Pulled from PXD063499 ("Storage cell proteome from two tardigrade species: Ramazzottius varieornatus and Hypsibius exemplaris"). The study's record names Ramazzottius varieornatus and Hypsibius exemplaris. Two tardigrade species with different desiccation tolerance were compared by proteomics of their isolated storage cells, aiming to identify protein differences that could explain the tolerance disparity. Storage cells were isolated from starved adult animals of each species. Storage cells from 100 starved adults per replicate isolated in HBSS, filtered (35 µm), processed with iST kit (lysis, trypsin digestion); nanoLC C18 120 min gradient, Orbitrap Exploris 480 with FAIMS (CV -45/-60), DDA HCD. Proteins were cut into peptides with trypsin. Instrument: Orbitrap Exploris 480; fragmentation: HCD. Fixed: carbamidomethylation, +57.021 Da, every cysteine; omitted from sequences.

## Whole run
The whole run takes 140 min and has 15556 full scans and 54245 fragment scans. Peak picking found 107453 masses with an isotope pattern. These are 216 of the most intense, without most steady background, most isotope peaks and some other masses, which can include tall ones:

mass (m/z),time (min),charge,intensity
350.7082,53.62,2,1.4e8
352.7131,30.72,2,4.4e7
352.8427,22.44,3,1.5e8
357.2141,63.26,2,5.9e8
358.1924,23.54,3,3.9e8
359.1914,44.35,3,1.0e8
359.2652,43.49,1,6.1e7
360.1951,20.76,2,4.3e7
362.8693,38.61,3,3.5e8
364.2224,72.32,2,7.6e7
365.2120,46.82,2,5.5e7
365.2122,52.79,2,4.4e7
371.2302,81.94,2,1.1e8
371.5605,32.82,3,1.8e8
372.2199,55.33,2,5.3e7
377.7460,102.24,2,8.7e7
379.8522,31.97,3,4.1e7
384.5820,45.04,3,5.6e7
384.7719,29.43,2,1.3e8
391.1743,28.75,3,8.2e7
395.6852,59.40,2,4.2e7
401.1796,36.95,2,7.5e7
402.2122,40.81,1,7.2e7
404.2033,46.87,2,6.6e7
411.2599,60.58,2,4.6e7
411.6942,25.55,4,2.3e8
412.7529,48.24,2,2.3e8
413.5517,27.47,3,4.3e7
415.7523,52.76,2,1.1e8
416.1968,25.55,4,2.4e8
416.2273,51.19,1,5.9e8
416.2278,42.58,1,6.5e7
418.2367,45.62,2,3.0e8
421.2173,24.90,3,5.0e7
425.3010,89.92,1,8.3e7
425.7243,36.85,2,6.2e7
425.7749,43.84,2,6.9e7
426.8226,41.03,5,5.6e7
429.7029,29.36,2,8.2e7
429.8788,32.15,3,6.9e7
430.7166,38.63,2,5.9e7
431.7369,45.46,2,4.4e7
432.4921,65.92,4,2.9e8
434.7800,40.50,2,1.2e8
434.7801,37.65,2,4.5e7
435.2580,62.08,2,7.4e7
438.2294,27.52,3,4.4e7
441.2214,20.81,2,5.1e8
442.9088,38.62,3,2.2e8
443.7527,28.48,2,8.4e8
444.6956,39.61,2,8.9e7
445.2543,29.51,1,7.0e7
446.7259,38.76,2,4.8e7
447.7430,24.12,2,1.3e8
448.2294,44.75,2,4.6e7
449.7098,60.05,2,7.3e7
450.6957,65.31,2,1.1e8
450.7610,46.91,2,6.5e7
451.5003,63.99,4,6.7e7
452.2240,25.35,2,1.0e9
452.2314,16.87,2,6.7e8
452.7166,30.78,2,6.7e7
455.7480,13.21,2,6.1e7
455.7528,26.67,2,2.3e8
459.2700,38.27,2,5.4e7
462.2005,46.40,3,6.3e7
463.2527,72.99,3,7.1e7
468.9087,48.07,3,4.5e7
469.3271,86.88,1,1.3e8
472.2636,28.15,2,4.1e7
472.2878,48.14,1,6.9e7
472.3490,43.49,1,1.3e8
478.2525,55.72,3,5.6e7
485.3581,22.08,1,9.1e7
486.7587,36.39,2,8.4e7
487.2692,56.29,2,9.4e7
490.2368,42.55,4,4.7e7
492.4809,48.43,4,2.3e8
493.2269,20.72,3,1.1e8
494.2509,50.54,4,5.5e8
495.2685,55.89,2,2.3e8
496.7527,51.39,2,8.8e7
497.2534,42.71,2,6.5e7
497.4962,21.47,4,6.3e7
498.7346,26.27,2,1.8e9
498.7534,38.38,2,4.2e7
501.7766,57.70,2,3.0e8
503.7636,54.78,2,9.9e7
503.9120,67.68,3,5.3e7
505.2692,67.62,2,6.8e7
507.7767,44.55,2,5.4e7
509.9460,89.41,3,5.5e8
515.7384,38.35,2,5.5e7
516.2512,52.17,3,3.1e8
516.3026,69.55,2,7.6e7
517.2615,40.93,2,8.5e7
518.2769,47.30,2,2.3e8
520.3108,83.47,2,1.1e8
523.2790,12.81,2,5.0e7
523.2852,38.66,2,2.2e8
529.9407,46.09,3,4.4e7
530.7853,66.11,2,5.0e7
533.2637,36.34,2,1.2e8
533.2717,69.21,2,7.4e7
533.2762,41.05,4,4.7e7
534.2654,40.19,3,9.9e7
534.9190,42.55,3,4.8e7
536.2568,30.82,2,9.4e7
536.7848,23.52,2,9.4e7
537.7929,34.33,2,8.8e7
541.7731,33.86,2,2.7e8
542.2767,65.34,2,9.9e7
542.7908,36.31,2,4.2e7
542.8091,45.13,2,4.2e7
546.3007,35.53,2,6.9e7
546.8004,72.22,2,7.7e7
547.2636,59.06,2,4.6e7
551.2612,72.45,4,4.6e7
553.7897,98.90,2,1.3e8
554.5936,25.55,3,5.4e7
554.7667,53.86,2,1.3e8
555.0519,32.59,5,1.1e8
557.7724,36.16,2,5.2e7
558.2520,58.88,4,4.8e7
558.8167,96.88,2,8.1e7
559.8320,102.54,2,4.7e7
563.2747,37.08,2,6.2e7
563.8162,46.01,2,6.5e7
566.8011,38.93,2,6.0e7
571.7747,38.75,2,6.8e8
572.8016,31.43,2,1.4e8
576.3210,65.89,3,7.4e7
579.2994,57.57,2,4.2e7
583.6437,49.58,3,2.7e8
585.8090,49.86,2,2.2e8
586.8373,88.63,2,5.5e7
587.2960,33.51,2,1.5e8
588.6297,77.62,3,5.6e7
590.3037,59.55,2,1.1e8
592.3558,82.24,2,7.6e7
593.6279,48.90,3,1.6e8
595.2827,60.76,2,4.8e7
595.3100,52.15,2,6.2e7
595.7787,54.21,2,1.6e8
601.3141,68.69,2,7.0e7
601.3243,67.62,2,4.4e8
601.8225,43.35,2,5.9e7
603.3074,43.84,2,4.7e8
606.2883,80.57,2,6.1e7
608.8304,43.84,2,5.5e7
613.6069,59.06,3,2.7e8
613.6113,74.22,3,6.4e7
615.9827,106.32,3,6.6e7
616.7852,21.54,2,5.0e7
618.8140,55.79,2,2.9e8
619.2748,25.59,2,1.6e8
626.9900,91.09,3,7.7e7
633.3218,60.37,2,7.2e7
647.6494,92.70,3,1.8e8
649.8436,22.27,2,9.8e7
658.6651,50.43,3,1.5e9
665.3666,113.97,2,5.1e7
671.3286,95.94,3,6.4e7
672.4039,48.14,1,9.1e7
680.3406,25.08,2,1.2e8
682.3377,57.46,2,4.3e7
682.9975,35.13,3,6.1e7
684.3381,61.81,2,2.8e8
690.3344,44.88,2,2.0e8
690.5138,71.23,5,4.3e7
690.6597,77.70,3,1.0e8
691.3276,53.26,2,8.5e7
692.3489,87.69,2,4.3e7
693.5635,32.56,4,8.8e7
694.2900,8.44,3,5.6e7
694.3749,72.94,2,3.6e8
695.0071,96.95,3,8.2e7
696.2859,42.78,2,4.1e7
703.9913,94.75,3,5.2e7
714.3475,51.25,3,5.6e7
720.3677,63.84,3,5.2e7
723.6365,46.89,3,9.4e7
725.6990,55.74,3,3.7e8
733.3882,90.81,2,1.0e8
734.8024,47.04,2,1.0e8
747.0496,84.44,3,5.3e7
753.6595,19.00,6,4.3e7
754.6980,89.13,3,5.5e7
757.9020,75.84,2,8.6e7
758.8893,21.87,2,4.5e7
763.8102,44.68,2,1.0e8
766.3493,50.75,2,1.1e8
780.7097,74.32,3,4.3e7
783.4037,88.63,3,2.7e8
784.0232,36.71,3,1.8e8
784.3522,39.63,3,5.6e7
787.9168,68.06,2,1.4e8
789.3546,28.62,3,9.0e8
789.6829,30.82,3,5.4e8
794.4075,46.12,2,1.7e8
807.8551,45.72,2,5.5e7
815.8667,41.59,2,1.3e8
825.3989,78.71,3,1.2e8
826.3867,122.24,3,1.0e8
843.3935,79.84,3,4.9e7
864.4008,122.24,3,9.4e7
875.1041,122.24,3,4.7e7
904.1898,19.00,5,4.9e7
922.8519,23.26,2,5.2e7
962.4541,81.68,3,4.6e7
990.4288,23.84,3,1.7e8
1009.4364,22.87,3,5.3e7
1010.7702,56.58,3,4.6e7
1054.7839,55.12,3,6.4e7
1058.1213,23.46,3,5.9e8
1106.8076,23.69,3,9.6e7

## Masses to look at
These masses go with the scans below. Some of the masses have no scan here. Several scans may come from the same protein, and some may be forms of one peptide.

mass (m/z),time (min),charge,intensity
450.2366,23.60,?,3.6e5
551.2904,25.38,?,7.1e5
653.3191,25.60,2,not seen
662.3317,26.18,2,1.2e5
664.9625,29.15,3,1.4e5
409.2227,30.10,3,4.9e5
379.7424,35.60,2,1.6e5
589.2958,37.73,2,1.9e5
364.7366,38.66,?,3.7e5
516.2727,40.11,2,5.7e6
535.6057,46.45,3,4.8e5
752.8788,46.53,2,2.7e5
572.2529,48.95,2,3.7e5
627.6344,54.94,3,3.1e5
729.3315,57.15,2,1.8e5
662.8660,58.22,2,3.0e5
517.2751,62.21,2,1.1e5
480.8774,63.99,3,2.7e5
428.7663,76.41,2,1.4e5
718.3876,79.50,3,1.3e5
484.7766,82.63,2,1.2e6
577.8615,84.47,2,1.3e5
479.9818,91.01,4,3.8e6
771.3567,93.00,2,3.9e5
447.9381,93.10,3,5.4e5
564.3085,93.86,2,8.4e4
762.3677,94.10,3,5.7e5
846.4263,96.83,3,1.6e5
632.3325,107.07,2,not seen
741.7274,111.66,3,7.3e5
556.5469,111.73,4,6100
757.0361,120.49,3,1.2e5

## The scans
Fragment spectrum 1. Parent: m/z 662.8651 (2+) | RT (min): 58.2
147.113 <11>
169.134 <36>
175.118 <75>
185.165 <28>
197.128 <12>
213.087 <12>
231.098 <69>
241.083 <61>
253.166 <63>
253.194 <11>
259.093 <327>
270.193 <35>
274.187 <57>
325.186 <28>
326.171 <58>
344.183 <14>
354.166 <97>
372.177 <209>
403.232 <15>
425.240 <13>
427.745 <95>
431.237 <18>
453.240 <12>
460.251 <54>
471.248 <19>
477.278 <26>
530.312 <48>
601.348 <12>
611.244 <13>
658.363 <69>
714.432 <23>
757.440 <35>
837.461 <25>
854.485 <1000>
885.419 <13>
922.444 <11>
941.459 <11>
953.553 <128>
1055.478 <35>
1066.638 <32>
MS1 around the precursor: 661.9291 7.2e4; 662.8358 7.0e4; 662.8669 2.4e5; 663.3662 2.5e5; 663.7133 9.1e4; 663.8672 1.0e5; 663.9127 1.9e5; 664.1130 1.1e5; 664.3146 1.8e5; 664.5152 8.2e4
Peak identities:
| m/z | ion |
|---|---|
| 175.12 | y1 +R |
| 431.24 | y3 +QQ |
| 658.36 | y5 +QV |
| 854.49 | y7 +PV |
| 427.75 | y7++ |
| 953.55 | y8 +V |
| 477.28 | y8++ |
| 1066.64 | y9 +I |
| 259.09 | b2 +EE |
| 372.18 | b3 +I |
| 471.25 | b4 +V |
| 837.46 | y7-NH3 |
| 241.08 | b2-H2O |
| 354.17 | b3-H2O |
| 231.10 | a2 |
| 344.18 | a3 |
| 169.13 | internal VP-CO |
| 197.13 | internal VP |
| 325.19 | internal PVQ |
Putative IDs:
- EEIVPVQVQQR (prob. 99%)
Protein: Uncharacterized protein (RvY_00769-1, A0A1D1UNQ9)

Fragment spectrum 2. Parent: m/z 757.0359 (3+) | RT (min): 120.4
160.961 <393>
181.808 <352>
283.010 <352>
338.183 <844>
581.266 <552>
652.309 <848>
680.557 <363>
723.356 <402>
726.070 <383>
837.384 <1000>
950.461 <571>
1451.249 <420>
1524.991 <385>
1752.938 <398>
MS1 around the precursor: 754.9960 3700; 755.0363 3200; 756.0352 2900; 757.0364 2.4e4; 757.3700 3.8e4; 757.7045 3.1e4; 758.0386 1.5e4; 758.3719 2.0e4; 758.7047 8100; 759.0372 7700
Peak identities:
| m/z | ion |
|---|---|
| 338.18 | y2 +YR |
| 581.27 | y5 +GAD |
| 652.31 | y6 +A |
| 723.36 | y7 +A |
| 837.38 | y8 +N |
| 950.46 | y9 +L |
Putative IDs:
- EAEQALVNMGYILNAAGADYR (prob. 90%)
Protein: Uncharacterized protein (RvY_12742-1, A0A1D1VMI8)

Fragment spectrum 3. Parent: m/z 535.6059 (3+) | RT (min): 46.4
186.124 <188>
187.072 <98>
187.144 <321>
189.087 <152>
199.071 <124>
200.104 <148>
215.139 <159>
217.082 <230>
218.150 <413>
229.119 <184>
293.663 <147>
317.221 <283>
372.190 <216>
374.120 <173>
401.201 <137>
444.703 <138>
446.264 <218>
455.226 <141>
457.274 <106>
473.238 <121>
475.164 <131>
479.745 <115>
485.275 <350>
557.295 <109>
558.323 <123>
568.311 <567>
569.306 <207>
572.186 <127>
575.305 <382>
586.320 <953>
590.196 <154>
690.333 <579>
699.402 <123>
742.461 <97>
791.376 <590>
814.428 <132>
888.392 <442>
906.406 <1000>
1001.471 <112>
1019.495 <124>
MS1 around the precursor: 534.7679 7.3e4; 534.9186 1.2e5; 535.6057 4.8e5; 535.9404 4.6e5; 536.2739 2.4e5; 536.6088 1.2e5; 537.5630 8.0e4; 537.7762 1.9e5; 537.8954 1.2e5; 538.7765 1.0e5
Peak identities:
| m/z | ion |
|---|---|
| 218.15 | y2 +AK |
| 317.22 | y3 +V |
| 446.26 | y4 +E |
| 575.31 | y5 +E |
| 690.33 | y6 +D |
| 791.38 | y7 +T |
| 906.41 | y8 +D |
| 1019.50 | y9 +I |
| 186.12 | b2 +GK |
| 372.19 | b4 +GE |
| 485.28 | b5 +I |
| 586.32 | b6 +T |
| 293.66 | b6++ |
| 699.40 | b7 +I |
| 814.43 | b8 +D |
| 557.30 | y5-H2O |
| 888.39 | y8-H2O |
| 444.70 | y8-H2O++ |
| 1001.47 | y9-H2O |
| 568.31 | b6-H2O |
| 457.27 | a5 |
| 558.32 | a6 |
| 187.07 | internal GE |
| 187.14 | internal IT-CO |
| 189.09 | internal DT-CO |
| 199.07 | internal DT-H2O |
| 215.14 | internal IT |
| 217.08 | internal DT |
| 229.12 | internal ID |
| 374.12 | internal DEE |
| 401.20 | internal GEIT |
Putative IDs:
- GKGEITIDTDEEVAK (prob. 99%)
Protein: Uncharacterized protein (RvY_00769-1, A0A1D1UNQ9)

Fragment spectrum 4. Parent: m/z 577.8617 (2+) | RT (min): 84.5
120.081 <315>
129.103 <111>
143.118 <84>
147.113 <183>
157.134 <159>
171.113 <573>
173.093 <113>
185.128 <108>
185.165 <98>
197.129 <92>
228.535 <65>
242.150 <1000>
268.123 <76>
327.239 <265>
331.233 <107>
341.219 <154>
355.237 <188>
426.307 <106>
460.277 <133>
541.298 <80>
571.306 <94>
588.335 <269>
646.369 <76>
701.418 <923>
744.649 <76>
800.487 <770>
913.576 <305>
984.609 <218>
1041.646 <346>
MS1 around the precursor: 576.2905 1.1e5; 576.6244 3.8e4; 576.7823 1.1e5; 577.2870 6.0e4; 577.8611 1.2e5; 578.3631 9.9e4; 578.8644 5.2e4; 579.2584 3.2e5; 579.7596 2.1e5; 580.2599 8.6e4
Peak identities:
| m/z | ion |
|---|---|
| 147.11 | y1 +K |
| 331.23 | y3 +AL |
| 460.28 | y4 +E |
| 588.34 | y5 +Q |
| 701.42 | y6 +I |
| 800.49 | y7 +V |
| 913.58 | y8 +L |
| 984.61 | y9 +A |
| 171.11 | b2 +LG |
| 242.15 | b3 +A |
| 355.24 | b4 +L |
| 129.10 | y1-H2O |
| 571.31 | y5-NH3 |
| 143.12 | a2 |
| 327.24 | a4 |
| 157.13 | internal AL-CO |
| 185.13 | internal AL |
| 341.22 | internal VIQ |
Putative IDs:
- LGALVIQEALK (prob. 99%)
Protein: Uncharacterized protein (RvY_00769-1, A0A1D1UNQ9)

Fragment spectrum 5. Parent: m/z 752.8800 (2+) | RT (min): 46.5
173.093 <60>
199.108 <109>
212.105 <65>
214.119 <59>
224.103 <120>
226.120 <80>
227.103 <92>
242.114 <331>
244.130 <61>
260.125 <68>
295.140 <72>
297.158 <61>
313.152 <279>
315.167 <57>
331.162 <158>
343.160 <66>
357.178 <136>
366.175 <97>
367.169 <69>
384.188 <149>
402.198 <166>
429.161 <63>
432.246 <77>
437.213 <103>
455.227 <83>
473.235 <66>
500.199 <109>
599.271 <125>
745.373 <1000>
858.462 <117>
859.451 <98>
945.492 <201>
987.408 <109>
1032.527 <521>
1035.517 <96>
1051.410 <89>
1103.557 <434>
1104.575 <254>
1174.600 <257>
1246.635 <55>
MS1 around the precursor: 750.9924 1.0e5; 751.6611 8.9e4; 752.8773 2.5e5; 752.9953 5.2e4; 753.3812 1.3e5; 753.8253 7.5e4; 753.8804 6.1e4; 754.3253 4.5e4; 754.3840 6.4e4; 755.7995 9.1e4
Peak identities:
| m/z | ion |
|---|---|
| 432.25 | y4 |
| 745.37 | y7 +PSE |
| 858.46 | y8 +I |
| 945.49 | y9 +S |
| 1032.53 | y10 +S |
| 1103.56 | y11 +A |
| 1174.60 | y12 +A |
| 260.13 | b3 +AST |
| 331.16 | b4 +A |
| 402.20 | b5 +A |
| 473.24 | b6 +A |
| 242.11 | b3-H2O |
| 313.15 | b4-H2O |
| 384.19 | b5-H2O |
| 455.23 | b6-H2O |
| 173.09 | internal TA |
| 214.12 | internal AAA |
| 226.12 | internal TAA-H2O |
| 244.13 | internal TAA |
| 315.17 | internal TAAA |
| 429.16 | internal PSED |
| 500.20 | internal PSEDA |
| 599.27 | internal PSEDAV |
Putative IDs:
- ASTAAASSIPSEDAVK (prob. 99%)
Protein: dolichyl-diphosphooligosaccharide--protein glycotransferase (RvY_04301-1, A0A1D1V173)

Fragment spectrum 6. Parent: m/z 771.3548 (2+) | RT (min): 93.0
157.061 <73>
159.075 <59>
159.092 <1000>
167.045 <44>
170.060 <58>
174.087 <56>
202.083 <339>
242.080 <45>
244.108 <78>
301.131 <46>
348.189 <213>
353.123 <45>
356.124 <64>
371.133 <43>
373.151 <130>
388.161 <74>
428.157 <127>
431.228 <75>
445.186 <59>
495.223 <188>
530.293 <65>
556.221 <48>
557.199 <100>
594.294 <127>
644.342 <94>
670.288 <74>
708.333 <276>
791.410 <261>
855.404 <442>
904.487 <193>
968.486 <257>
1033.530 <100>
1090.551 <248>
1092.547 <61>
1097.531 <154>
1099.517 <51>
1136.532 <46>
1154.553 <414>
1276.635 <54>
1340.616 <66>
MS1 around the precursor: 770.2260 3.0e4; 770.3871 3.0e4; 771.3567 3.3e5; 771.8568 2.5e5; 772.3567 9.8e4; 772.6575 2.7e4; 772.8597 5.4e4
Peak identities:
| m/z | ion |
|---|---|
| 348.19 | y4 |
| 495.22 | y5 +M[+15.9949] |
| 594.29 | y6 +V |
| 708.33 | y7 +N |
| 855.40 | y8 +F |
| 968.49 | y9 +L |
| 1097.53 | y10 +E |
| 1154.55 | y11 +G |
| 1340.62 | y12 +W |
| 202.08 | b2 +SN |
| 388.16 | b3 +W |
| 445.19 | b4 +G |
| 431.23 | y5-CH4SO |
| 530.29 | y6-CH4SO |
| 791.41 | y8-CH4SO |
| 904.49 | y9-CH4SO |
| 1033.53 | y10-CH4SO |
| 1090.55 | y11-CH4SO |
| 1136.53 | y11-H2O |
| 1276.64 | y12-CH4SO |
| 371.13 | b3-NH3 |
| 428.16 | b4-NH3 |
| 556.22 | b5-H2O |
| 557.20 | b5-NH3 |
| 670.29 | b6-NH3 |
| 174.09 | a2 |
| 244.11 | internal WG |
| 301.13 | internal NW |
| 373.15 | internal WGE |
| 159.09 | imm(W) |
Putative IDs:
- SNWGELFNVM[+15.9949]GGSK (prob. 99%)
Protein: DUF937 domain-containing protein (RvY_13526, A0A1D1VN54)

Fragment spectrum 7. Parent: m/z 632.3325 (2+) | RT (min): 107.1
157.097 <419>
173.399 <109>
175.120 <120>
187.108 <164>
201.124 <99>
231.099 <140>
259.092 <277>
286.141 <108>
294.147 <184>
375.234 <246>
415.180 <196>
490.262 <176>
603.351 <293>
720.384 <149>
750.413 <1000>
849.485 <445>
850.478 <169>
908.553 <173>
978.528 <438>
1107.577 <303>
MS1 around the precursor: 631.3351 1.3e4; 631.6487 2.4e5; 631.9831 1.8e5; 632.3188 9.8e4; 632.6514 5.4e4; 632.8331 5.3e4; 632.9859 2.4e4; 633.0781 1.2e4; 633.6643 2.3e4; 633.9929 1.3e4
Peak identities:
| m/z | ion |
|---|---|
| 175.12 | y1 +R |
| 375.23 | y3 +LS |
| 490.26 | y4 +D |
| 603.35 | y5 +L |
| 750.41 | y6 +F |
| 849.49 | y7 +V |
| 978.53 | y8 +E |
| 1107.58 | y9 +E |
| 157.10 | b2 +GV |
| 286.14 | b3 +E |
| 415.18 | b4 +E |
| 201.12 | internal LS |
| 231.10 | internal EE-CO |
| 259.09 | internal EE |
Putative IDs:
- GVEEVFLDLSR (prob. 99%)
Protein: Ras-related protein Rab-21 (RvY_08927-1, A0A1D1V7J6)

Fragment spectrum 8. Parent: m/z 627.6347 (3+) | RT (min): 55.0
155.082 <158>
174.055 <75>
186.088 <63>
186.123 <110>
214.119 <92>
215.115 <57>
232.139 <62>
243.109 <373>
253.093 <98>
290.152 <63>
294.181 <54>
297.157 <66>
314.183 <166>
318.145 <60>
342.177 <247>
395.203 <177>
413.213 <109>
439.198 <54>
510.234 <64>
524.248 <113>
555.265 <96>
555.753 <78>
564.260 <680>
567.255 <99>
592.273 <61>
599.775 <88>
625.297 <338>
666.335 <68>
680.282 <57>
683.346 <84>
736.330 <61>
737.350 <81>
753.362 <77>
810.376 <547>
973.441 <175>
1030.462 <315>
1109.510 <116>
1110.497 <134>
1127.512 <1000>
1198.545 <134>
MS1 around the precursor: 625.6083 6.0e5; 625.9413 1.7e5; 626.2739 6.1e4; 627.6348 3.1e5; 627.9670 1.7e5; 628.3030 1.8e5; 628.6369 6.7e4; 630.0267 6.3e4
Peak identities:
| m/z | ion |
|---|---|
| 232.14 | y2 +GR |
| 395.20 | y3 +Y |
| 524.25 | y4 +E |
| 625.30 | y5 +T |
| 753.36 | y6 +Q |
| 810.38 | y7 +G |
| 973.44 | y8 +Y |
| 1030.46 | y9 +G |
| 1127.51 | y10 +P |
| 564.26 | y10++ |
| 1198.55 | y11 +A |
| 599.78 | y11++ |
| 243.11 | b3 +GAN |
| 342.18 | b4 +V |
| 683.35 | b8 |
| 736.33 | y6-NH3 |
| 1109.51 | y10-H2O |
| 1110.50 | y10-NH3 |
| 555.75 | y10-NH3++ |
| 439.20 | b6-NH3 |
| 567.26 | b7-NH3 |
| 737.35 | b9-NH3 |
| 215.12 | a3 |
| 314.18 | a4 |
| 155.08 | internal PG |
| 186.09 | internal AN |
| 186.12 | internal NV-CO |
| 214.12 | internal NV |
| 318.15 | internal PGY |
Putative IDs:
- GANVGGQVAPGYGQTEYGR (prob. 99%)
Protein: Uncharacterized protein (RvY_18812-1, A0A1D1WBT3)

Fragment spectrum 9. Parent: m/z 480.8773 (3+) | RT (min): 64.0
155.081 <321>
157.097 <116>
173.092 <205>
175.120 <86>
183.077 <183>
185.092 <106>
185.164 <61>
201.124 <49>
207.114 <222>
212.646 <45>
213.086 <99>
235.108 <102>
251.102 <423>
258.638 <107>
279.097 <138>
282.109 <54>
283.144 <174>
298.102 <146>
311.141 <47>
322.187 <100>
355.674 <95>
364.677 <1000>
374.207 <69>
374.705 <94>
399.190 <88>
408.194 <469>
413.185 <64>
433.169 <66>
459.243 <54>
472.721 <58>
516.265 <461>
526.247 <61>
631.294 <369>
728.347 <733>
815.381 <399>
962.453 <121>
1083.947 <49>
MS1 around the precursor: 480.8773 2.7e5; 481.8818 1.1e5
Peak identities:
| m/z | ion |
|---|---|
| 175.12 | y1 +R |
| 322.19 | y2 +F |
| 459.24 | y3 +H |
| 516.27 | y4 +G |
| 258.64 | y4++ |
| 631.29 | y5 +D |
| 728.35 | y6 +P |
| 364.68 | y6++ |
| 815.38 | y7 +S |
| 408.19 | y7++ |
| 962.45 | y8 +F |
| 355.67 | y6-H2O++ |
| 399.19 | y7-H2O++ |
| 472.72 | y8-H2O++ |
| 183.08 | b2-H2O |
| 298.10 | b3-H2O |
| 173.09 | a2 |
| 157.10 | internal SP-CO |
| 185.09 | internal SP |
| 207.11 | internal FS-CO |
| 213.09 | internal PD |
| 235.11 | internal FS |
| 251.10 | internal DY-CO |
| 279.10 | internal DY |
| 283.14 | internal YF-CO |
| 311.14 | internal YF |
Putative IDs:
- EADYFSPDGHFR (prob. 99%)
Protein: dolichyl-diphosphooligosaccharide--protein glycotransferase (RvY_04301-1, A0A1D1V173)

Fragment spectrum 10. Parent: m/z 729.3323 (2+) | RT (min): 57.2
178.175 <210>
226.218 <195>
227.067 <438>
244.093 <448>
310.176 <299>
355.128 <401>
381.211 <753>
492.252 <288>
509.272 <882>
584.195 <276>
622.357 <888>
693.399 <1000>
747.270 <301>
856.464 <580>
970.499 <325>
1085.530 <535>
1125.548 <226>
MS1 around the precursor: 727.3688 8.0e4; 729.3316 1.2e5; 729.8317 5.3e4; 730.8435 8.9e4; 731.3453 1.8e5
Peak identities:
| m/z | ion |
|---|---|
| 310.18 | y2 +YK |
| 381.21 | y3 +A |
| 509.27 | y4 +Q |
| 622.36 | y5 +I |
| 693.40 | y6 +A |
| 856.46 | y7 +Y |
| 970.50 | y8 +N |
| 1085.53 | y9 +D |
| 492.25 | y4-NH3 |
| 227.07 | b2-H2O |
| 355.13 | b3-H2O |
| 584.20 | b5-H2O |
| 244.09 | internal DQ |
Putative IDs:
- EDQDNYAIQAYK (prob. 99%)
Protein: Uncharacterized protein (RvY_00769-1, A0A1D1UNQ9)

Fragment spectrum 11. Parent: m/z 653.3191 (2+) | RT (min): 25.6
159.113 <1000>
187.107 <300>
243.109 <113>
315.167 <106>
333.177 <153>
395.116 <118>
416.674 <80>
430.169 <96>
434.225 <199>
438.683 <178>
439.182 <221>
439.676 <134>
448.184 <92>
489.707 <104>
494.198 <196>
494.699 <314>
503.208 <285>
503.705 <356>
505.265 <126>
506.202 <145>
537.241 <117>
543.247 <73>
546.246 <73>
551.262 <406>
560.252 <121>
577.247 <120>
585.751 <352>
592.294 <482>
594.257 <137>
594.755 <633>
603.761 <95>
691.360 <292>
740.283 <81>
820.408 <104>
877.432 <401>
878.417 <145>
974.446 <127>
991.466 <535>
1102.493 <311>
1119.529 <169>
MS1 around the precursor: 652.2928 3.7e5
Peak identities:
| m/z | ion |
|---|---|
| 333.18 | y3 +GEK |
| 434.23 | y4 +T |
| 505.27 | y5 +A |
| 592.29 | y6 +S |
| 691.36 | y7 +V |
| 820.41 | y8 +E |
| 877.43 | y9 +G |
| 991.47 | y10 +N |
| 1119.53 | y11 +Q |
| 187.11 | b2 +SV |
| 315.17 | b3 +Q |
| 974.45 | y10-NH3 |
| 1102.49 | y11-NH3 |
| 551.26 | y11-H2O++ |
| 159.11 | a2 |
| 243.11 | internal QN |
Putative IDs:
- SVQNGEVSATGEK (prob. 99%)
Protein: G-protein coupled receptors family 1 profile domain-containing protein (RvY_03807-1, A0A1D1UPC0)

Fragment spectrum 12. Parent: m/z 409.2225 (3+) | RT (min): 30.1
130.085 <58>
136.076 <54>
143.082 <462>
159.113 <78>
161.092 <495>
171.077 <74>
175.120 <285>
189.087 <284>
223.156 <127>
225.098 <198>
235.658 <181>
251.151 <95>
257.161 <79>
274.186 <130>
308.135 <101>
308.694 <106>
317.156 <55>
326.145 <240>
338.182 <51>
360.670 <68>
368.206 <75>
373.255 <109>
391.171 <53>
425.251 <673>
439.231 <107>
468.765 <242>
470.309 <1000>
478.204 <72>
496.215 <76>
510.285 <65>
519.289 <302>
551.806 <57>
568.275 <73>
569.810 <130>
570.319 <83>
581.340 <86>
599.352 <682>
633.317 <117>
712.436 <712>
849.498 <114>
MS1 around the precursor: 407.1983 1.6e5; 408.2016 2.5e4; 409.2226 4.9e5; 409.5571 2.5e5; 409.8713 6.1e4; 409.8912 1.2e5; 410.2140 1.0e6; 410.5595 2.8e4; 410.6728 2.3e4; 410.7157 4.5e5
Peak identities:
| m/z | ion |
|---|---|
| 175.12 | y1 +R |
| 274.19 | y2 +V |
| 373.26 | y3 +V |
| 470.31 | y4 +P |
| 235.66 | y4++ |
| 599.35 | y5 +E |
| 712.44 | y6 +I |
| 849.50 | y7 +H |
| 425.25 | y7++ |
| 468.77 | y8++ +S |
| 519.29 | y9++ +T |
| 569.81 | y10++ +T |
| 189.09 | b2 +ST |
| 257.16 | y2-NH3 |
| 581.34 | y5-H2O |
| 510.29 | y9-H2O++ |
| 171.08 | b2-H2O |
| 496.22 | b5-H2O |
| 161.09 | a2 |
| 223.16 | internal HI-CO |
| 225.10 | internal SH |
| 251.15 | internal HI |
| 308.14 | internal TSH-H2O |
| 326.15 | internal TSH |
| 338.18 | internal SHI |
| 439.23 | internal TSHI |
Putative IDs:
- STTSHIEPVVR (prob. 99%)
Protein: G-protein coupled receptors family 1 profile domain-containing protein (RvY_03807-1, A0A1D1UPC0)

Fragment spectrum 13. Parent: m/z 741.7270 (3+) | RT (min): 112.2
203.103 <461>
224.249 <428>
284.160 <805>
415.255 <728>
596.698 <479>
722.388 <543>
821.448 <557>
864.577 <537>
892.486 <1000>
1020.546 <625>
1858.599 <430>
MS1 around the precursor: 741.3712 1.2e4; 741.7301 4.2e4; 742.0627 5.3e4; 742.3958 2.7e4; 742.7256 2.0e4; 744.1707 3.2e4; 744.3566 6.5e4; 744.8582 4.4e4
Peak identities:
| m/z | ion |
|---|---|
| 722.39 | y6 |
| 821.45 | y7 +V |
| 892.49 | y8 +A |
| 1020.55 | y9 +Q |
| 203.10 | b2 +TT |
| 415.26 | b4 +VL |
| 284.16 | b3-H2O |
Putative IDs:
- TTVLLADINDFQAVNQVYAK (prob. 90%)
Protein: Uncharacterized protein (RvY_12742-1, A0A1D1VMI8)

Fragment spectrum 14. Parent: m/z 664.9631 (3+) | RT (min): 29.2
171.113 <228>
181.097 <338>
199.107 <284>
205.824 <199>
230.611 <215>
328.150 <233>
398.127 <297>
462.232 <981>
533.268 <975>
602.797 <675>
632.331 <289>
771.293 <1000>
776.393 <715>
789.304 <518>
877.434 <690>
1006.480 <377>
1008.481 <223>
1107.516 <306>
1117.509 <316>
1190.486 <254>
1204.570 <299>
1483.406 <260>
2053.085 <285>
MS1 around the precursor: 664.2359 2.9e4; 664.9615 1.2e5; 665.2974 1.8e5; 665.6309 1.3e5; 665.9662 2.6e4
Peak identities:
| m/z | ion |
|---|---|
| 462.23 | y4 |
| 533.27 | y5 +A |
| 632.33 | y6 +V |
| 776.39 | y8 +GS |
| 877.43 | y9 +T |
| 1006.48 | y10 +E |
| 1107.52 | y11 +T |
| 1204.57 | y12 +P |
| 602.80 | y12++ |
| 789.30 | b9 |
| 398.13 | b5-NH3 |
| 771.29 | b9-H2O |
| 171.11 | internal VA |
| 181.10 | internal TP-H2O |
| 199.11 | internal TP |
| 328.15 | internal PTE |
Putative IDs:
- QGGGDSEGTPTETGSVASNNK (prob. 90%)
Protein: Uncharacterized protein (RvY_15014-1, A0A1D1W1M5)

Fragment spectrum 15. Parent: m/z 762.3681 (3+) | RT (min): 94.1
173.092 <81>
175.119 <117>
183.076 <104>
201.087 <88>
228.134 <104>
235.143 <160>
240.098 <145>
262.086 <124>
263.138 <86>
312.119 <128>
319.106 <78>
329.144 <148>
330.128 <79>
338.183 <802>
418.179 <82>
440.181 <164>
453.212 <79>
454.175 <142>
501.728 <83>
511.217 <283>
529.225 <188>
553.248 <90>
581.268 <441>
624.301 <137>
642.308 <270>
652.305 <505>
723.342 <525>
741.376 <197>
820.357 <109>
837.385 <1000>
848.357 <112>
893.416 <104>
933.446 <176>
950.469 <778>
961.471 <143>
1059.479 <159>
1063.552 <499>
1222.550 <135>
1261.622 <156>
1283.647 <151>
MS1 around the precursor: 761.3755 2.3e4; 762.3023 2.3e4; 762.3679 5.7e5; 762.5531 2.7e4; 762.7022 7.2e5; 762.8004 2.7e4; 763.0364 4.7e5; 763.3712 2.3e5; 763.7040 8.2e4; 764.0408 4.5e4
Compared with scan 2, this peptide measures about 16.00 Da heavier. Recurring here: that scan's y2, y5, y6, y7, y8 and y9.
Peak identities:
| m/z | ion |
|---|---|
| 175.12 | y1 +R |
| 338.18 | y2 +Y |
| 453.21 | y3 +D |
| 581.27 | y5 +GA |
| 652.31 | y6 +A |
| 723.34 | y7 +A |
| 837.39 | y8 +N |
| 950.47 | y9 +L |
| 1063.55 | y10 +I |
| 1283.65 | y12 +GY |
| 201.09 | b2 +EA |
| 330.13 | b3 +E |
| 529.23 | b5 +QA |
| 642.31 | b6 +L |
| 741.38 | b7 +V |
| 1059.48 | b10 +NM[+15.9949]G |
| 1222.55 | b11 +Y |
| 820.36 | y8-NH3 |
| 933.45 | y9-NH3 |
| 183.08 | b2-H2O |
| 312.12 | b3-H2O |
| 440.18 | b4-H2O |
| 511.22 | b5-H2O |
| 624.30 | b6-H2O |
| 173.09 | a2 |
| 228.13 | internal LN |
| 262.09 | internal NM[+15.9949] |
| 319.11 | internal NM[+15.9949]G |
| 329.14 | internal AEQ |
| 418.18 | internal VNM[+15.9949]G |
Putative IDs:
- EAEQALVNM[+15.9949]GYILNAAGADYR (prob. 99%)
Protein: Uncharacterized protein (RvY_12742-1, A0A1D1VMI8)

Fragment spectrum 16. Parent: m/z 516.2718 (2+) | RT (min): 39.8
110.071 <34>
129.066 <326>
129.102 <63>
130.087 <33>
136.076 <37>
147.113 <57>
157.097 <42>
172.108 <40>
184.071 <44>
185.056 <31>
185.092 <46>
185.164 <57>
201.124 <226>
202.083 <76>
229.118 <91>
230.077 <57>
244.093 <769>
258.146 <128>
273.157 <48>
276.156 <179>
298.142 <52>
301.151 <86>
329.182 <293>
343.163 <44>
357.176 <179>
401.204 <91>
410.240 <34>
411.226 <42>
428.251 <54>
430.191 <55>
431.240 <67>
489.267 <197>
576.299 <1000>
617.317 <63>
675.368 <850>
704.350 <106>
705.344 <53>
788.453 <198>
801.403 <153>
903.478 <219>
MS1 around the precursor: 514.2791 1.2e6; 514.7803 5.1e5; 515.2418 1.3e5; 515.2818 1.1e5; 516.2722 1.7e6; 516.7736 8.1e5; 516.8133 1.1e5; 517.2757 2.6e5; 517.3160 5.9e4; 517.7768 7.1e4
Peak identities:
| m/z | ion |
|---|---|
| 147.11 | y1 +K |
| 276.16 | y2 +E |
| 489.27 | y5 +GGV |
| 576.30 | y6 +S |
| 675.37 | y7 +V |
| 788.45 | y8 +L |
| 903.48 | y9 +D |
| 129.07 | b2 +GA |
| 244.09 | b3 +D |
| 357.18 | b4 +L |
| 129.10 | y1-H2O |
| 130.09 | y1-NH3 |
| 258.15 | y2-H2O |
| 329.18 | y7-H2O++ |
| 157.10 | internal GV |
| 184.07 | internal SGG-H2O |
| 201.12 | internal DL-CO |
| 202.08 | internal SGG |
| 229.12 | internal DL |
| 301.15 | internal VSGG |
| 343.16 | internal GGVE |
Putative IDs:
- GADLVSGGVEK (prob. 99%)
Protein: Uncharacterized protein (RvY_12742-1, A0A1D1VMI8)
Likely co-fragmented peptide: NDPSWAQGR, charge 2, m/z 515.74; its peaks: b2 230.08, y4 431.24, y5 617.32, y6 704.35, y7 801.40

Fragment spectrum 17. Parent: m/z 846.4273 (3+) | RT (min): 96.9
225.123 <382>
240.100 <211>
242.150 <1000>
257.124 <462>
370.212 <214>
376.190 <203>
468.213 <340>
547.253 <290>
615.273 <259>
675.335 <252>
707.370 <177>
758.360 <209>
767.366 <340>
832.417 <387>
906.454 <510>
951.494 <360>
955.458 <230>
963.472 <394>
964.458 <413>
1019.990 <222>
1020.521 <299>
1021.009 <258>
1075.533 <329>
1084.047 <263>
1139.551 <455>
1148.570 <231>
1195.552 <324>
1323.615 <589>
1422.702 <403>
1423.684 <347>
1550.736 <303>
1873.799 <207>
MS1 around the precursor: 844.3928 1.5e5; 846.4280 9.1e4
Peak identities:
| m/z | ion |
|---|---|
| 547.25 | y4 |
| 675.34 | y5 +K |
| 951.49 | y7 +YI |
| 1195.55 | y9 +ED |
| 1323.62 | y10 +Q |
| 1422.70 | y11 +V |
| 1550.74 | y12 +Q |
| 832.42 | y13++ +L |
| 963.47 | y15++ +DF |
| 1019.99 | y16++ +L |
| 1084.05 | y17++ +Q |
| 242.15 | b2 +LQ |
| 370.21 | b3 +Q |
| 767.37 | y12-NH3++ |
| 1075.53 | y17-NH3++ |
| 1139.55 | y18-NH3++ |
| 225.12 | b2-NH3 |
| 257.12 | internal QQ |
Putative IDs:
- LQQQLDFLQVQEDYIKDEQR with an M+1 precursor (prob. 98%)
Protein: 26S proteasome regulatory subunit 6B (RvY_14274-1, A0A1D1VQS7)

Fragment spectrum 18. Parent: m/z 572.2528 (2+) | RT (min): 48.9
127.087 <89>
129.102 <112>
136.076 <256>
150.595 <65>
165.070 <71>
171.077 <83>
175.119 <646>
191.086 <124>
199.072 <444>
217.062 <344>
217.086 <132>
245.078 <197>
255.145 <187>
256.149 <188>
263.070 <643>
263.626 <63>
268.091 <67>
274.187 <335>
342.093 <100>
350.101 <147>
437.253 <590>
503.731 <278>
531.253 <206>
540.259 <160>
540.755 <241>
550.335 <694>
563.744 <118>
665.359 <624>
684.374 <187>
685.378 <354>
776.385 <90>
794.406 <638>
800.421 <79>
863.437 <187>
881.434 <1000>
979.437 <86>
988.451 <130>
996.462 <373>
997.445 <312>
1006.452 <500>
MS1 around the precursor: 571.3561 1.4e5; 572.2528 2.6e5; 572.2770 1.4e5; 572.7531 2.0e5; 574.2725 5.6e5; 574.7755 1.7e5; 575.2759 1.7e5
Peak identities:
| m/z | ion |
|---|---|
| 175.12 | y1 +R |
| 274.19 | y2 +V |
| 437.25 | y3 +Y |
| 550.34 | y4 +L |
| 665.36 | y5 +D |
| 794.41 | y6 +E |
| 881.43 | y7 +S |
| 996.46 | y8 +D |
| 263.07 | b2 +M[+15.9949]D |
| 350.10 | b3 +S |
| 776.39 | y6-H2O |
| 863.44 | y7-H2O |
| 979.44 | y8-NH3 |
| 199.07 | b2-CH4SO |
| 563.74 | prec-NH3++ |
| 245.08 | internal ED |
| 136.08 | imm(Y) |
Putative IDs:
- M[+15.9949]DSEDLYVR (prob. 99%)
Protein: 26S proteasome regulatory subunit 6B (RvY_14274-1, A0A1D1VQS7)

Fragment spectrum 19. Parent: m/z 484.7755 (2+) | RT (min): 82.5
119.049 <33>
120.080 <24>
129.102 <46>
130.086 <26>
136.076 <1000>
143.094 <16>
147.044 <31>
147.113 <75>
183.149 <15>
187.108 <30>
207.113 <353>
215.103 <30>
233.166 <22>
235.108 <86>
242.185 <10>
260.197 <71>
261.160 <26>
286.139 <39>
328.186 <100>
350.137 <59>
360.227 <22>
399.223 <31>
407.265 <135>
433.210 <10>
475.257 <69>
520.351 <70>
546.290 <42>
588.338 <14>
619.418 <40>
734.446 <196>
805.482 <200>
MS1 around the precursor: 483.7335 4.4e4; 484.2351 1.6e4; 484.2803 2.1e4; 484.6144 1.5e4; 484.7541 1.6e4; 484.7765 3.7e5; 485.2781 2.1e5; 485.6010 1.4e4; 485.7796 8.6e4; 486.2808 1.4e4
Peak identities:
| m/z | ion |
|---|---|
| 147.11 | y1 +K |
| 260.20 | y2 +L |
| 407.27 | y3 +F |
| 520.35 | y4 +I |
| 619.42 | y5 +V |
| 734.45 | y6 +D |
| 805.48 | y7 +A |
| 235.11 | b2 +YA |
| 350.14 | b3 +D |
| 129.10 | y1-H2O |
| 130.09 | y1-NH3 |
| 242.19 | y2-H2O |
| 207.11 | a2 |
| 187.11 | internal DV-CO |
| 215.10 | internal DV |
| 233.17 | internal IF-CO |
| 261.16 | internal IF |
| 286.14 | internal ADV |
| 328.19 | internal DVI |
| 360.23 | internal VIF |
| 399.22 | internal ADVI |
| 475.26 | internal DVIF |
| 120.08 | imm(F) |
| 136.08 | imm(Y) |
Putative IDs:
- YADVIFLK (prob. 99%)
Protein: Thioredoxin (RvY_10798-1, A0A1D1VMY1)

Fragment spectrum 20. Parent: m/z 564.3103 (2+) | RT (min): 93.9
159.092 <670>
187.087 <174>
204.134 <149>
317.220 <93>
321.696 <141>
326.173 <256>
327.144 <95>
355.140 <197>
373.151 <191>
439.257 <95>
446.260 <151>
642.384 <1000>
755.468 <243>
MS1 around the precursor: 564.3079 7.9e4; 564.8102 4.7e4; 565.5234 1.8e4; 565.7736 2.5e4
Peak identities:
| m/z | ion |
|---|---|
| 204.13 | y2 +GK |
| 317.22 | y3 +I |
| 446.26 | y4 +E |
| 642.38 | y6 +PV |
| 321.70 | y6++ |
| 755.47 | y7 +L |
| 373.15 | b3 +EGW |
| 355.14 | b3-H2O |
| 326.17 | internal PVE |
| 439.26 | internal LPVE |
| 159.09 | imm(W) |
Putative IDs:
- EGWLPVEIGK (prob. 99%)
Protein: TGF-beta family profile domain-containing protein (RvY_07521, A0A1D1V2H3)

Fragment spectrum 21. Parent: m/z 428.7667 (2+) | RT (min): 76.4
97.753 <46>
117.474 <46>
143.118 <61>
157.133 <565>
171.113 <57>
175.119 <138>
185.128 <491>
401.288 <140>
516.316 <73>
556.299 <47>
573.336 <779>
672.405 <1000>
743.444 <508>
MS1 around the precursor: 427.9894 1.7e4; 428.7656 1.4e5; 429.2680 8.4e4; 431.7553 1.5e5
Peak identities:
| m/z | ion |
|---|---|
| 175.12 | y1 +R |
| 401.29 | y3 +LI |
| 516.32 | y4 +D |
| 573.34 | y5 +G |
| 672.41 | y6 +V |
| 743.44 | y7 +A |
| 185.13 | b2 +LA |
| 157.13 | a2 |
| 143.12 | internal AV-CO |
| 171.11 | internal AV |
Putative IDs:
- LAVGDLIR (prob. 99%)
Protein: MOSC domain-containing protein (RvY_17995-1, A0A1D1WAH3)

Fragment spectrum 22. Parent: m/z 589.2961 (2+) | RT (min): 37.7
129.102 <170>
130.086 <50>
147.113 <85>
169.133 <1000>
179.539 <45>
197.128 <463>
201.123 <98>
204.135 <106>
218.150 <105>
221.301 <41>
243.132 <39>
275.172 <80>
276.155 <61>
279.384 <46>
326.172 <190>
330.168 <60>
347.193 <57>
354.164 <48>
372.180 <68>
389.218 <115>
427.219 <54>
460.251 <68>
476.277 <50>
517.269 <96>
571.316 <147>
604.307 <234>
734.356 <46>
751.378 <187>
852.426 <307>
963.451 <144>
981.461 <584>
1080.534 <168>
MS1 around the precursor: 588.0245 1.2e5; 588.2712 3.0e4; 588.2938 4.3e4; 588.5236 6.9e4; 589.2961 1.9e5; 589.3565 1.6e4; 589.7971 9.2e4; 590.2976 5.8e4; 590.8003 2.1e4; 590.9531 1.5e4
Peak identities:
| m/z | ion |
|---|---|
| 147.11 | y1 +K |
| 204.14 | y2 +G |
| 275.17 | y3 +A |
| 389.22 | y4 +N |
| 460.25 | y5 +A |
| 517.27 | y6 +G |
| 604.31 | y7 +S |
| 751.38 | y8 +F |
| 852.43 | y9 +T |
| 981.46 | y10 +E |
| 1080.53 | y11 +V |
| 197.13 | b2 +PV |
| 326.17 | b3 +E |
| 427.22 | b4 +T |
| 129.10 | y1-H2O |
| 130.09 | y1-NH3 |
| 372.18 | y4-NH3 |
| 734.36 | y8-NH3 |
| 963.45 | y10-H2O |
| 169.13 | a2 |
| 330.17 | internal VET |
Putative IDs:
- PVETFSGANAGK (prob. 99%)
Protein: Thioredoxin (RvY_10798-1, A0A1D1VMY1)

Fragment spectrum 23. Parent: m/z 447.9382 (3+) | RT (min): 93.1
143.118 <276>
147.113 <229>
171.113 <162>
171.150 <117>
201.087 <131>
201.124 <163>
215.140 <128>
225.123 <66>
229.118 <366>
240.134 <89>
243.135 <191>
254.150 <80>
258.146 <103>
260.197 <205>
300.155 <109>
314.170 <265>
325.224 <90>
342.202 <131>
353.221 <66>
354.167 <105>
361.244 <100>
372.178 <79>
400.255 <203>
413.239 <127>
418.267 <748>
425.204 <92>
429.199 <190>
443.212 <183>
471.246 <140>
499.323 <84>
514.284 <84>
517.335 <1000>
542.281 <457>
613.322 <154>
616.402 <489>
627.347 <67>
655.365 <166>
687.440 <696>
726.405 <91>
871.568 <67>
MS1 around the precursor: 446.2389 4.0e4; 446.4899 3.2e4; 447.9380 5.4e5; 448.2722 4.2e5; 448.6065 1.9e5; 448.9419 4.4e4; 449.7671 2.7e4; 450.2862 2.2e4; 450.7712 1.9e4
Peak identities:
| m/z | ion |
|---|---|
| 147.11 | y1 +K |
| 260.20 | y2 +I |
| 361.24 | y3 +T |
| 418.27 | y4 +G |
| 517.34 | y5 +V |
| 616.40 | y6 +V |
| 687.44 | y7 +A |
| 871.57 | y9 +AI |
| 229.12 | b2 +VE |
| 342.20 | b3 +I |
| 471.25 | b4 +E |
| 542.28 | b5 +A |
| 655.37 | b6 +I |
| 726.41 | b7 +A |
| 400.26 | y4-H2O |
| 499.32 | y5-H2O |
| 201.12 | a2 |
| 514.28 | a5 |
| 143.12 | internal AV-CO |
| 171.11 | internal AV |
| 201.09 | internal EA |
| 215.14 | internal TI |
| 225.12 | internal EI-H2O |
| 240.13 | internal VGT-H2O |
| 243.14 | internal EI |
| 258.15 | internal VGT |
| 314.17 | internal IEA |
| 354.17 | internal EIE-H2O |
| 372.18 | internal EIE |
| 443.21 | internal EIEA |
Putative IDs:
- VEIEAIAVVGTIK (prob. 99%)
Protein: Uncharacterized protein (RvY_12742-1, A0A1D1VMI8)

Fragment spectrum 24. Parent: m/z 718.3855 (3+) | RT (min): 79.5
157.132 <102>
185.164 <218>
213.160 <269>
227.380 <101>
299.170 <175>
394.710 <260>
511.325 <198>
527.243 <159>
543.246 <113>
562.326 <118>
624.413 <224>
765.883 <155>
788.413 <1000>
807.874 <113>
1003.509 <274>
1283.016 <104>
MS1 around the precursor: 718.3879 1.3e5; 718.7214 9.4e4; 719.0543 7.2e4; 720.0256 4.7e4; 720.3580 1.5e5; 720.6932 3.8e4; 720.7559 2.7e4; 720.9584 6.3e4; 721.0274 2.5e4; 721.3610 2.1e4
Peak identities:
| m/z | ion |
|---|---|
| 562.33 | y6 |
| 788.41 | y8 +PE |
| 394.71 | y8++ |
| 1003.51 | y10 +SQ |
| 213.16 | b2 +LV |
| 511.33 | b5 +IAN |
| 624.41 | b6 +I |
| 185.16 | a2 |
| 299.17 | internal IAN |
| 527.24 | internal PDSVQ |
| 543.25 | internal PESSAA |
Putative IDs:
- LVIANIPDSVQSQPESSAAVK (prob. 90%)
Protein: CN hydrolase domain-containing protein (RvY_18625-1, A0A1D1WBI4)

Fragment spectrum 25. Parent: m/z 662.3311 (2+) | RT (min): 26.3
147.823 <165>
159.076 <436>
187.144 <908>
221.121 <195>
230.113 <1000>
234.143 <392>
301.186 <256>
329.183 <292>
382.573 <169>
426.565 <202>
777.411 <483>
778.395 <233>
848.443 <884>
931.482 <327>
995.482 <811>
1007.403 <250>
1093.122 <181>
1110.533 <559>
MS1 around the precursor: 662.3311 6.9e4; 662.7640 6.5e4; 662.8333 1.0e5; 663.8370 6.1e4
Peak identities:
| m/z | ion |
|---|---|
| 234.14 | y2 +SK |
| 777.41 | y9 |
| 848.44 | y10 +A |
| 995.48 | y11 +M[+15.9949] |
| 159.08 | b2 +TG |
| 230.11 | b3 +A |
| 329.18 | b4 +V |
| 931.48 | y11-CH4SO |
| 301.19 | a4 |
Putative IDs:
- TGAVM[+15.9949]AGSTGAAVSK (prob. 90%)
Protein: Uncharacterized protein (RvY_15014-1, A0A1D1W1M5)

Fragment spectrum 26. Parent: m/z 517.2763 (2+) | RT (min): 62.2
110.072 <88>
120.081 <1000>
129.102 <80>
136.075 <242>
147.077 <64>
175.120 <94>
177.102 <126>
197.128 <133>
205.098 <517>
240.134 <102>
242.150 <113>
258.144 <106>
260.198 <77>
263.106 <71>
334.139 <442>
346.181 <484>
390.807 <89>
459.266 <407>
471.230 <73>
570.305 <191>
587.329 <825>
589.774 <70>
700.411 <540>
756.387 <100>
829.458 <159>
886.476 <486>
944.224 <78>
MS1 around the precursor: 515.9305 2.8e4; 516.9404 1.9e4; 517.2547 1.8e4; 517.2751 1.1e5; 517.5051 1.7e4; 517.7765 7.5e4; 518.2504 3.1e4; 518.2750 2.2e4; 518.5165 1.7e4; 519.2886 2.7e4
Peak identities:
| m/z | ion |
|---|---|
| 175.12 | y1 +R |
| 346.18 | y3 +GN |
| 459.27 | y4 +L |
| 587.33 | y5 +Q |
| 700.41 | y6 +I |
| 829.46 | y7 +E |
| 886.48 | y8 +G |
| 205.10 | b2 +FG |
| 334.14 | b3 +E |
| 570.31 | y5-NH3 |
| 177.10 | a2 |
| 242.15 | internal IQ |
| 120.08 | imm(F) |
Putative IDs:
- FGEIQLGNR (prob. 99%)
Protein: dolichyl-diphosphooligosaccharide--protein glycotransferase (RvY_04301-1, A0A1D1V173)

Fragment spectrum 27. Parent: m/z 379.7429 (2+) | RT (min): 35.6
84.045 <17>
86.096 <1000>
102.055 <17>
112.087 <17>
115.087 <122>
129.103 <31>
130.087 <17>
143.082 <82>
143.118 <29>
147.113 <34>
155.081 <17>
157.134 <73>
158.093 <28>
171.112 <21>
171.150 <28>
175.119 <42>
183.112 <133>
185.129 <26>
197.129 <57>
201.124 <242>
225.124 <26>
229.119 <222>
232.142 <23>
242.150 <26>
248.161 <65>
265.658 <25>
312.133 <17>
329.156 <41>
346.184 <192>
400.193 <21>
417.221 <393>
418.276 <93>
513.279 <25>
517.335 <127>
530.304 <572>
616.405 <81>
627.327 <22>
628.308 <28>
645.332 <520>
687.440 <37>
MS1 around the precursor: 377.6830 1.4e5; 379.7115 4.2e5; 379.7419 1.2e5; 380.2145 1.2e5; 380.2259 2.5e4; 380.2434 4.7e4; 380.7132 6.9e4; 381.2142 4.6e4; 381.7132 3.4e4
Peak identities: nothing assigned
Putative IDs: unidentified

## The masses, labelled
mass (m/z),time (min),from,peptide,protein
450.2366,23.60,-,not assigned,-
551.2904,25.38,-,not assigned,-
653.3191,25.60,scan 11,SVQNGEVSATGEK,G-protein coupled receptors family 1 profile domain-containing protein (A0A1D1UPC0)
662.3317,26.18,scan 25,TGAVM[+15.9949]AGSTGAAVSK,Uncharacterized protein (A0A1D1W1M5)
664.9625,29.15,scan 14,QGGGDSEGTPTETGSVASNNK,Uncharacterized protein (A0A1D1W1M5)
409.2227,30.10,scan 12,STTSHIEPVVR,G-protein coupled receptors family 1 profile domain-containing protein (A0A1D1UPC0)
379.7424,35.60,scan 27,not assigned,-
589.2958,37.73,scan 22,PVETFSGANAGK,Thioredoxin (A0A1D1VMY1)
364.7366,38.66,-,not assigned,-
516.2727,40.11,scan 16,GADLVSGGVEK,Uncharacterized protein (A0A1D1VMI8)
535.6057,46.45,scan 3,GKGEITIDTDEEVAK,Uncharacterized protein (A0A1D1UNQ9)
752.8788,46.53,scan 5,ASTAAASSIPSEDAVK,dolichyl-diphosphooligosaccharide--protein glycotransferase (A0A1D1V173)
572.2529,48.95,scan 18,M[+15.9949]DSEDLYVR,26S proteasome regulatory subunit 6B (A0A1D1VQS7)
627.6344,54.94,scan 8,GANVGGQVAPGYGQTEYGR,Uncharacterized protein (A0A1D1WBT3)
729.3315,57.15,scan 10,EDQDNYAIQAYK,Uncharacterized protein (A0A1D1UNQ9)
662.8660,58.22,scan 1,EEIVPVQVQQR,Uncharacterized protein (A0A1D1UNQ9)
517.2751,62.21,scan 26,FGEIQLGNR,dolichyl-diphosphooligosaccharide--protein glycotransferase (A0A1D1V173)
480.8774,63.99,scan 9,EADYFSPDGHFR,dolichyl-diphosphooligosaccharide--protein glycotransferase (A0A1D1V173)
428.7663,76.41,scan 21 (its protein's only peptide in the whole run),LAVGDLIR,MOSC domain-containing protein (A0A1D1WAH3) (rests on one peptide)
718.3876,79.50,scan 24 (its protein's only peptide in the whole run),LVIANIPDSVQSQPESSAAVK,CN hydrolase domain-containing protein (A0A1D1WBI4) (rests on one peptide)
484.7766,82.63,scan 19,YADVIFLK,Thioredoxin (A0A1D1VMY1)
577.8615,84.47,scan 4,LGALVIQEALK,Uncharacterized protein (A0A1D1UNQ9)
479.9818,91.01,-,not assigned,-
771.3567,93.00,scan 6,SNWGELFNVM[+15.9949]GGSK,DUF937 domain-containing protein (A0A1D1VN54)
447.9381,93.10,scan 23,VEIEAIAVVGTIK,Uncharacterized protein (A0A1D1VMI8)
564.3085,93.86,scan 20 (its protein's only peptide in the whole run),EGWLPVEIGK,TGF-beta family profile domain-containing protein (A0A1D1V2H3) (rests on one peptide)
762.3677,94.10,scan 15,EAEQALVNM[+15.9949]GYILNAAGADYR,Uncharacterized protein (A0A1D1VMI8)
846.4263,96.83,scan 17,LQQQLDFLQVQEDYIKDEQR with an M+1 precursor,26S proteasome regulatory subunit 6B (A0A1D1VQS7)
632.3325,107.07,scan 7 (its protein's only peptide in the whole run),GVEEVFLDLSR,Ras-related protein Rab-21 (A0A1D1V7J6) (rests on one peptide)
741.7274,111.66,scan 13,TTVLLADINDFQAVNQVYAK,Uncharacterized protein (A0A1D1VMI8)
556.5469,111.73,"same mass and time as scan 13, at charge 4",TTVLLADINDFQAVNQVYAK,Uncharacterized protein (A0A1D1VMI8)
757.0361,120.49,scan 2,EAEQALVNMGYILNAAGADYR,Uncharacterized protein (A0A1D1VMI8)

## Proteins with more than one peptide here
- Scans 1, 3, 4 and 10: 4 peptides of Uncharacterized protein (RvY_00769-1, A0A1D1UNQ9). These scans cover residues 56-66, 198-209 and 222-247 of its 416 residues.
- Scans 2, 13, 15, 16 and 23: 4 peptides of Uncharacterized protein (RvY_12742-1, A0A1D1VMI8). These scans cover residues 100-131, 136-155 and 178-190 of its 192 residues.
- Scans 5, 9 and 26: 3 peptides of dolichyl-diphosphooligosaccharide--protein glycotransferase (RvY_04301-1, A0A1D1V173). These scans cover residues 23-38, 696-707 and 729-737 of its 814 residues.
- Scans 11 and 12: 2 peptides of G-protein coupled receptors family 1 profile domain-containing protein (RvY_03807-1, A0A1D1UPC0). These scans cover residues 231-241 and 310-322 of its 412 residues.
- Scans 14 and 25: 2 peptides of Uncharacterized protein (RvY_15014-1, A0A1D1W1M5). These scans cover residues 10-24 and 90-110 of its 615 residues.
- Scans 17 and 18: 2 peptides of 26S proteasome regulatory subunit 6B (RvY_14274-1, A0A1D1VQS7). These scans cover residues 36-44 and 48-67 of its 419 residues.
- Scans 19 and 22: 2 peptides of Thioredoxin (RvY_10798-1, A0A1D1VMY1). These scans cover residues 52-59 and 88-99 of its 108 residues.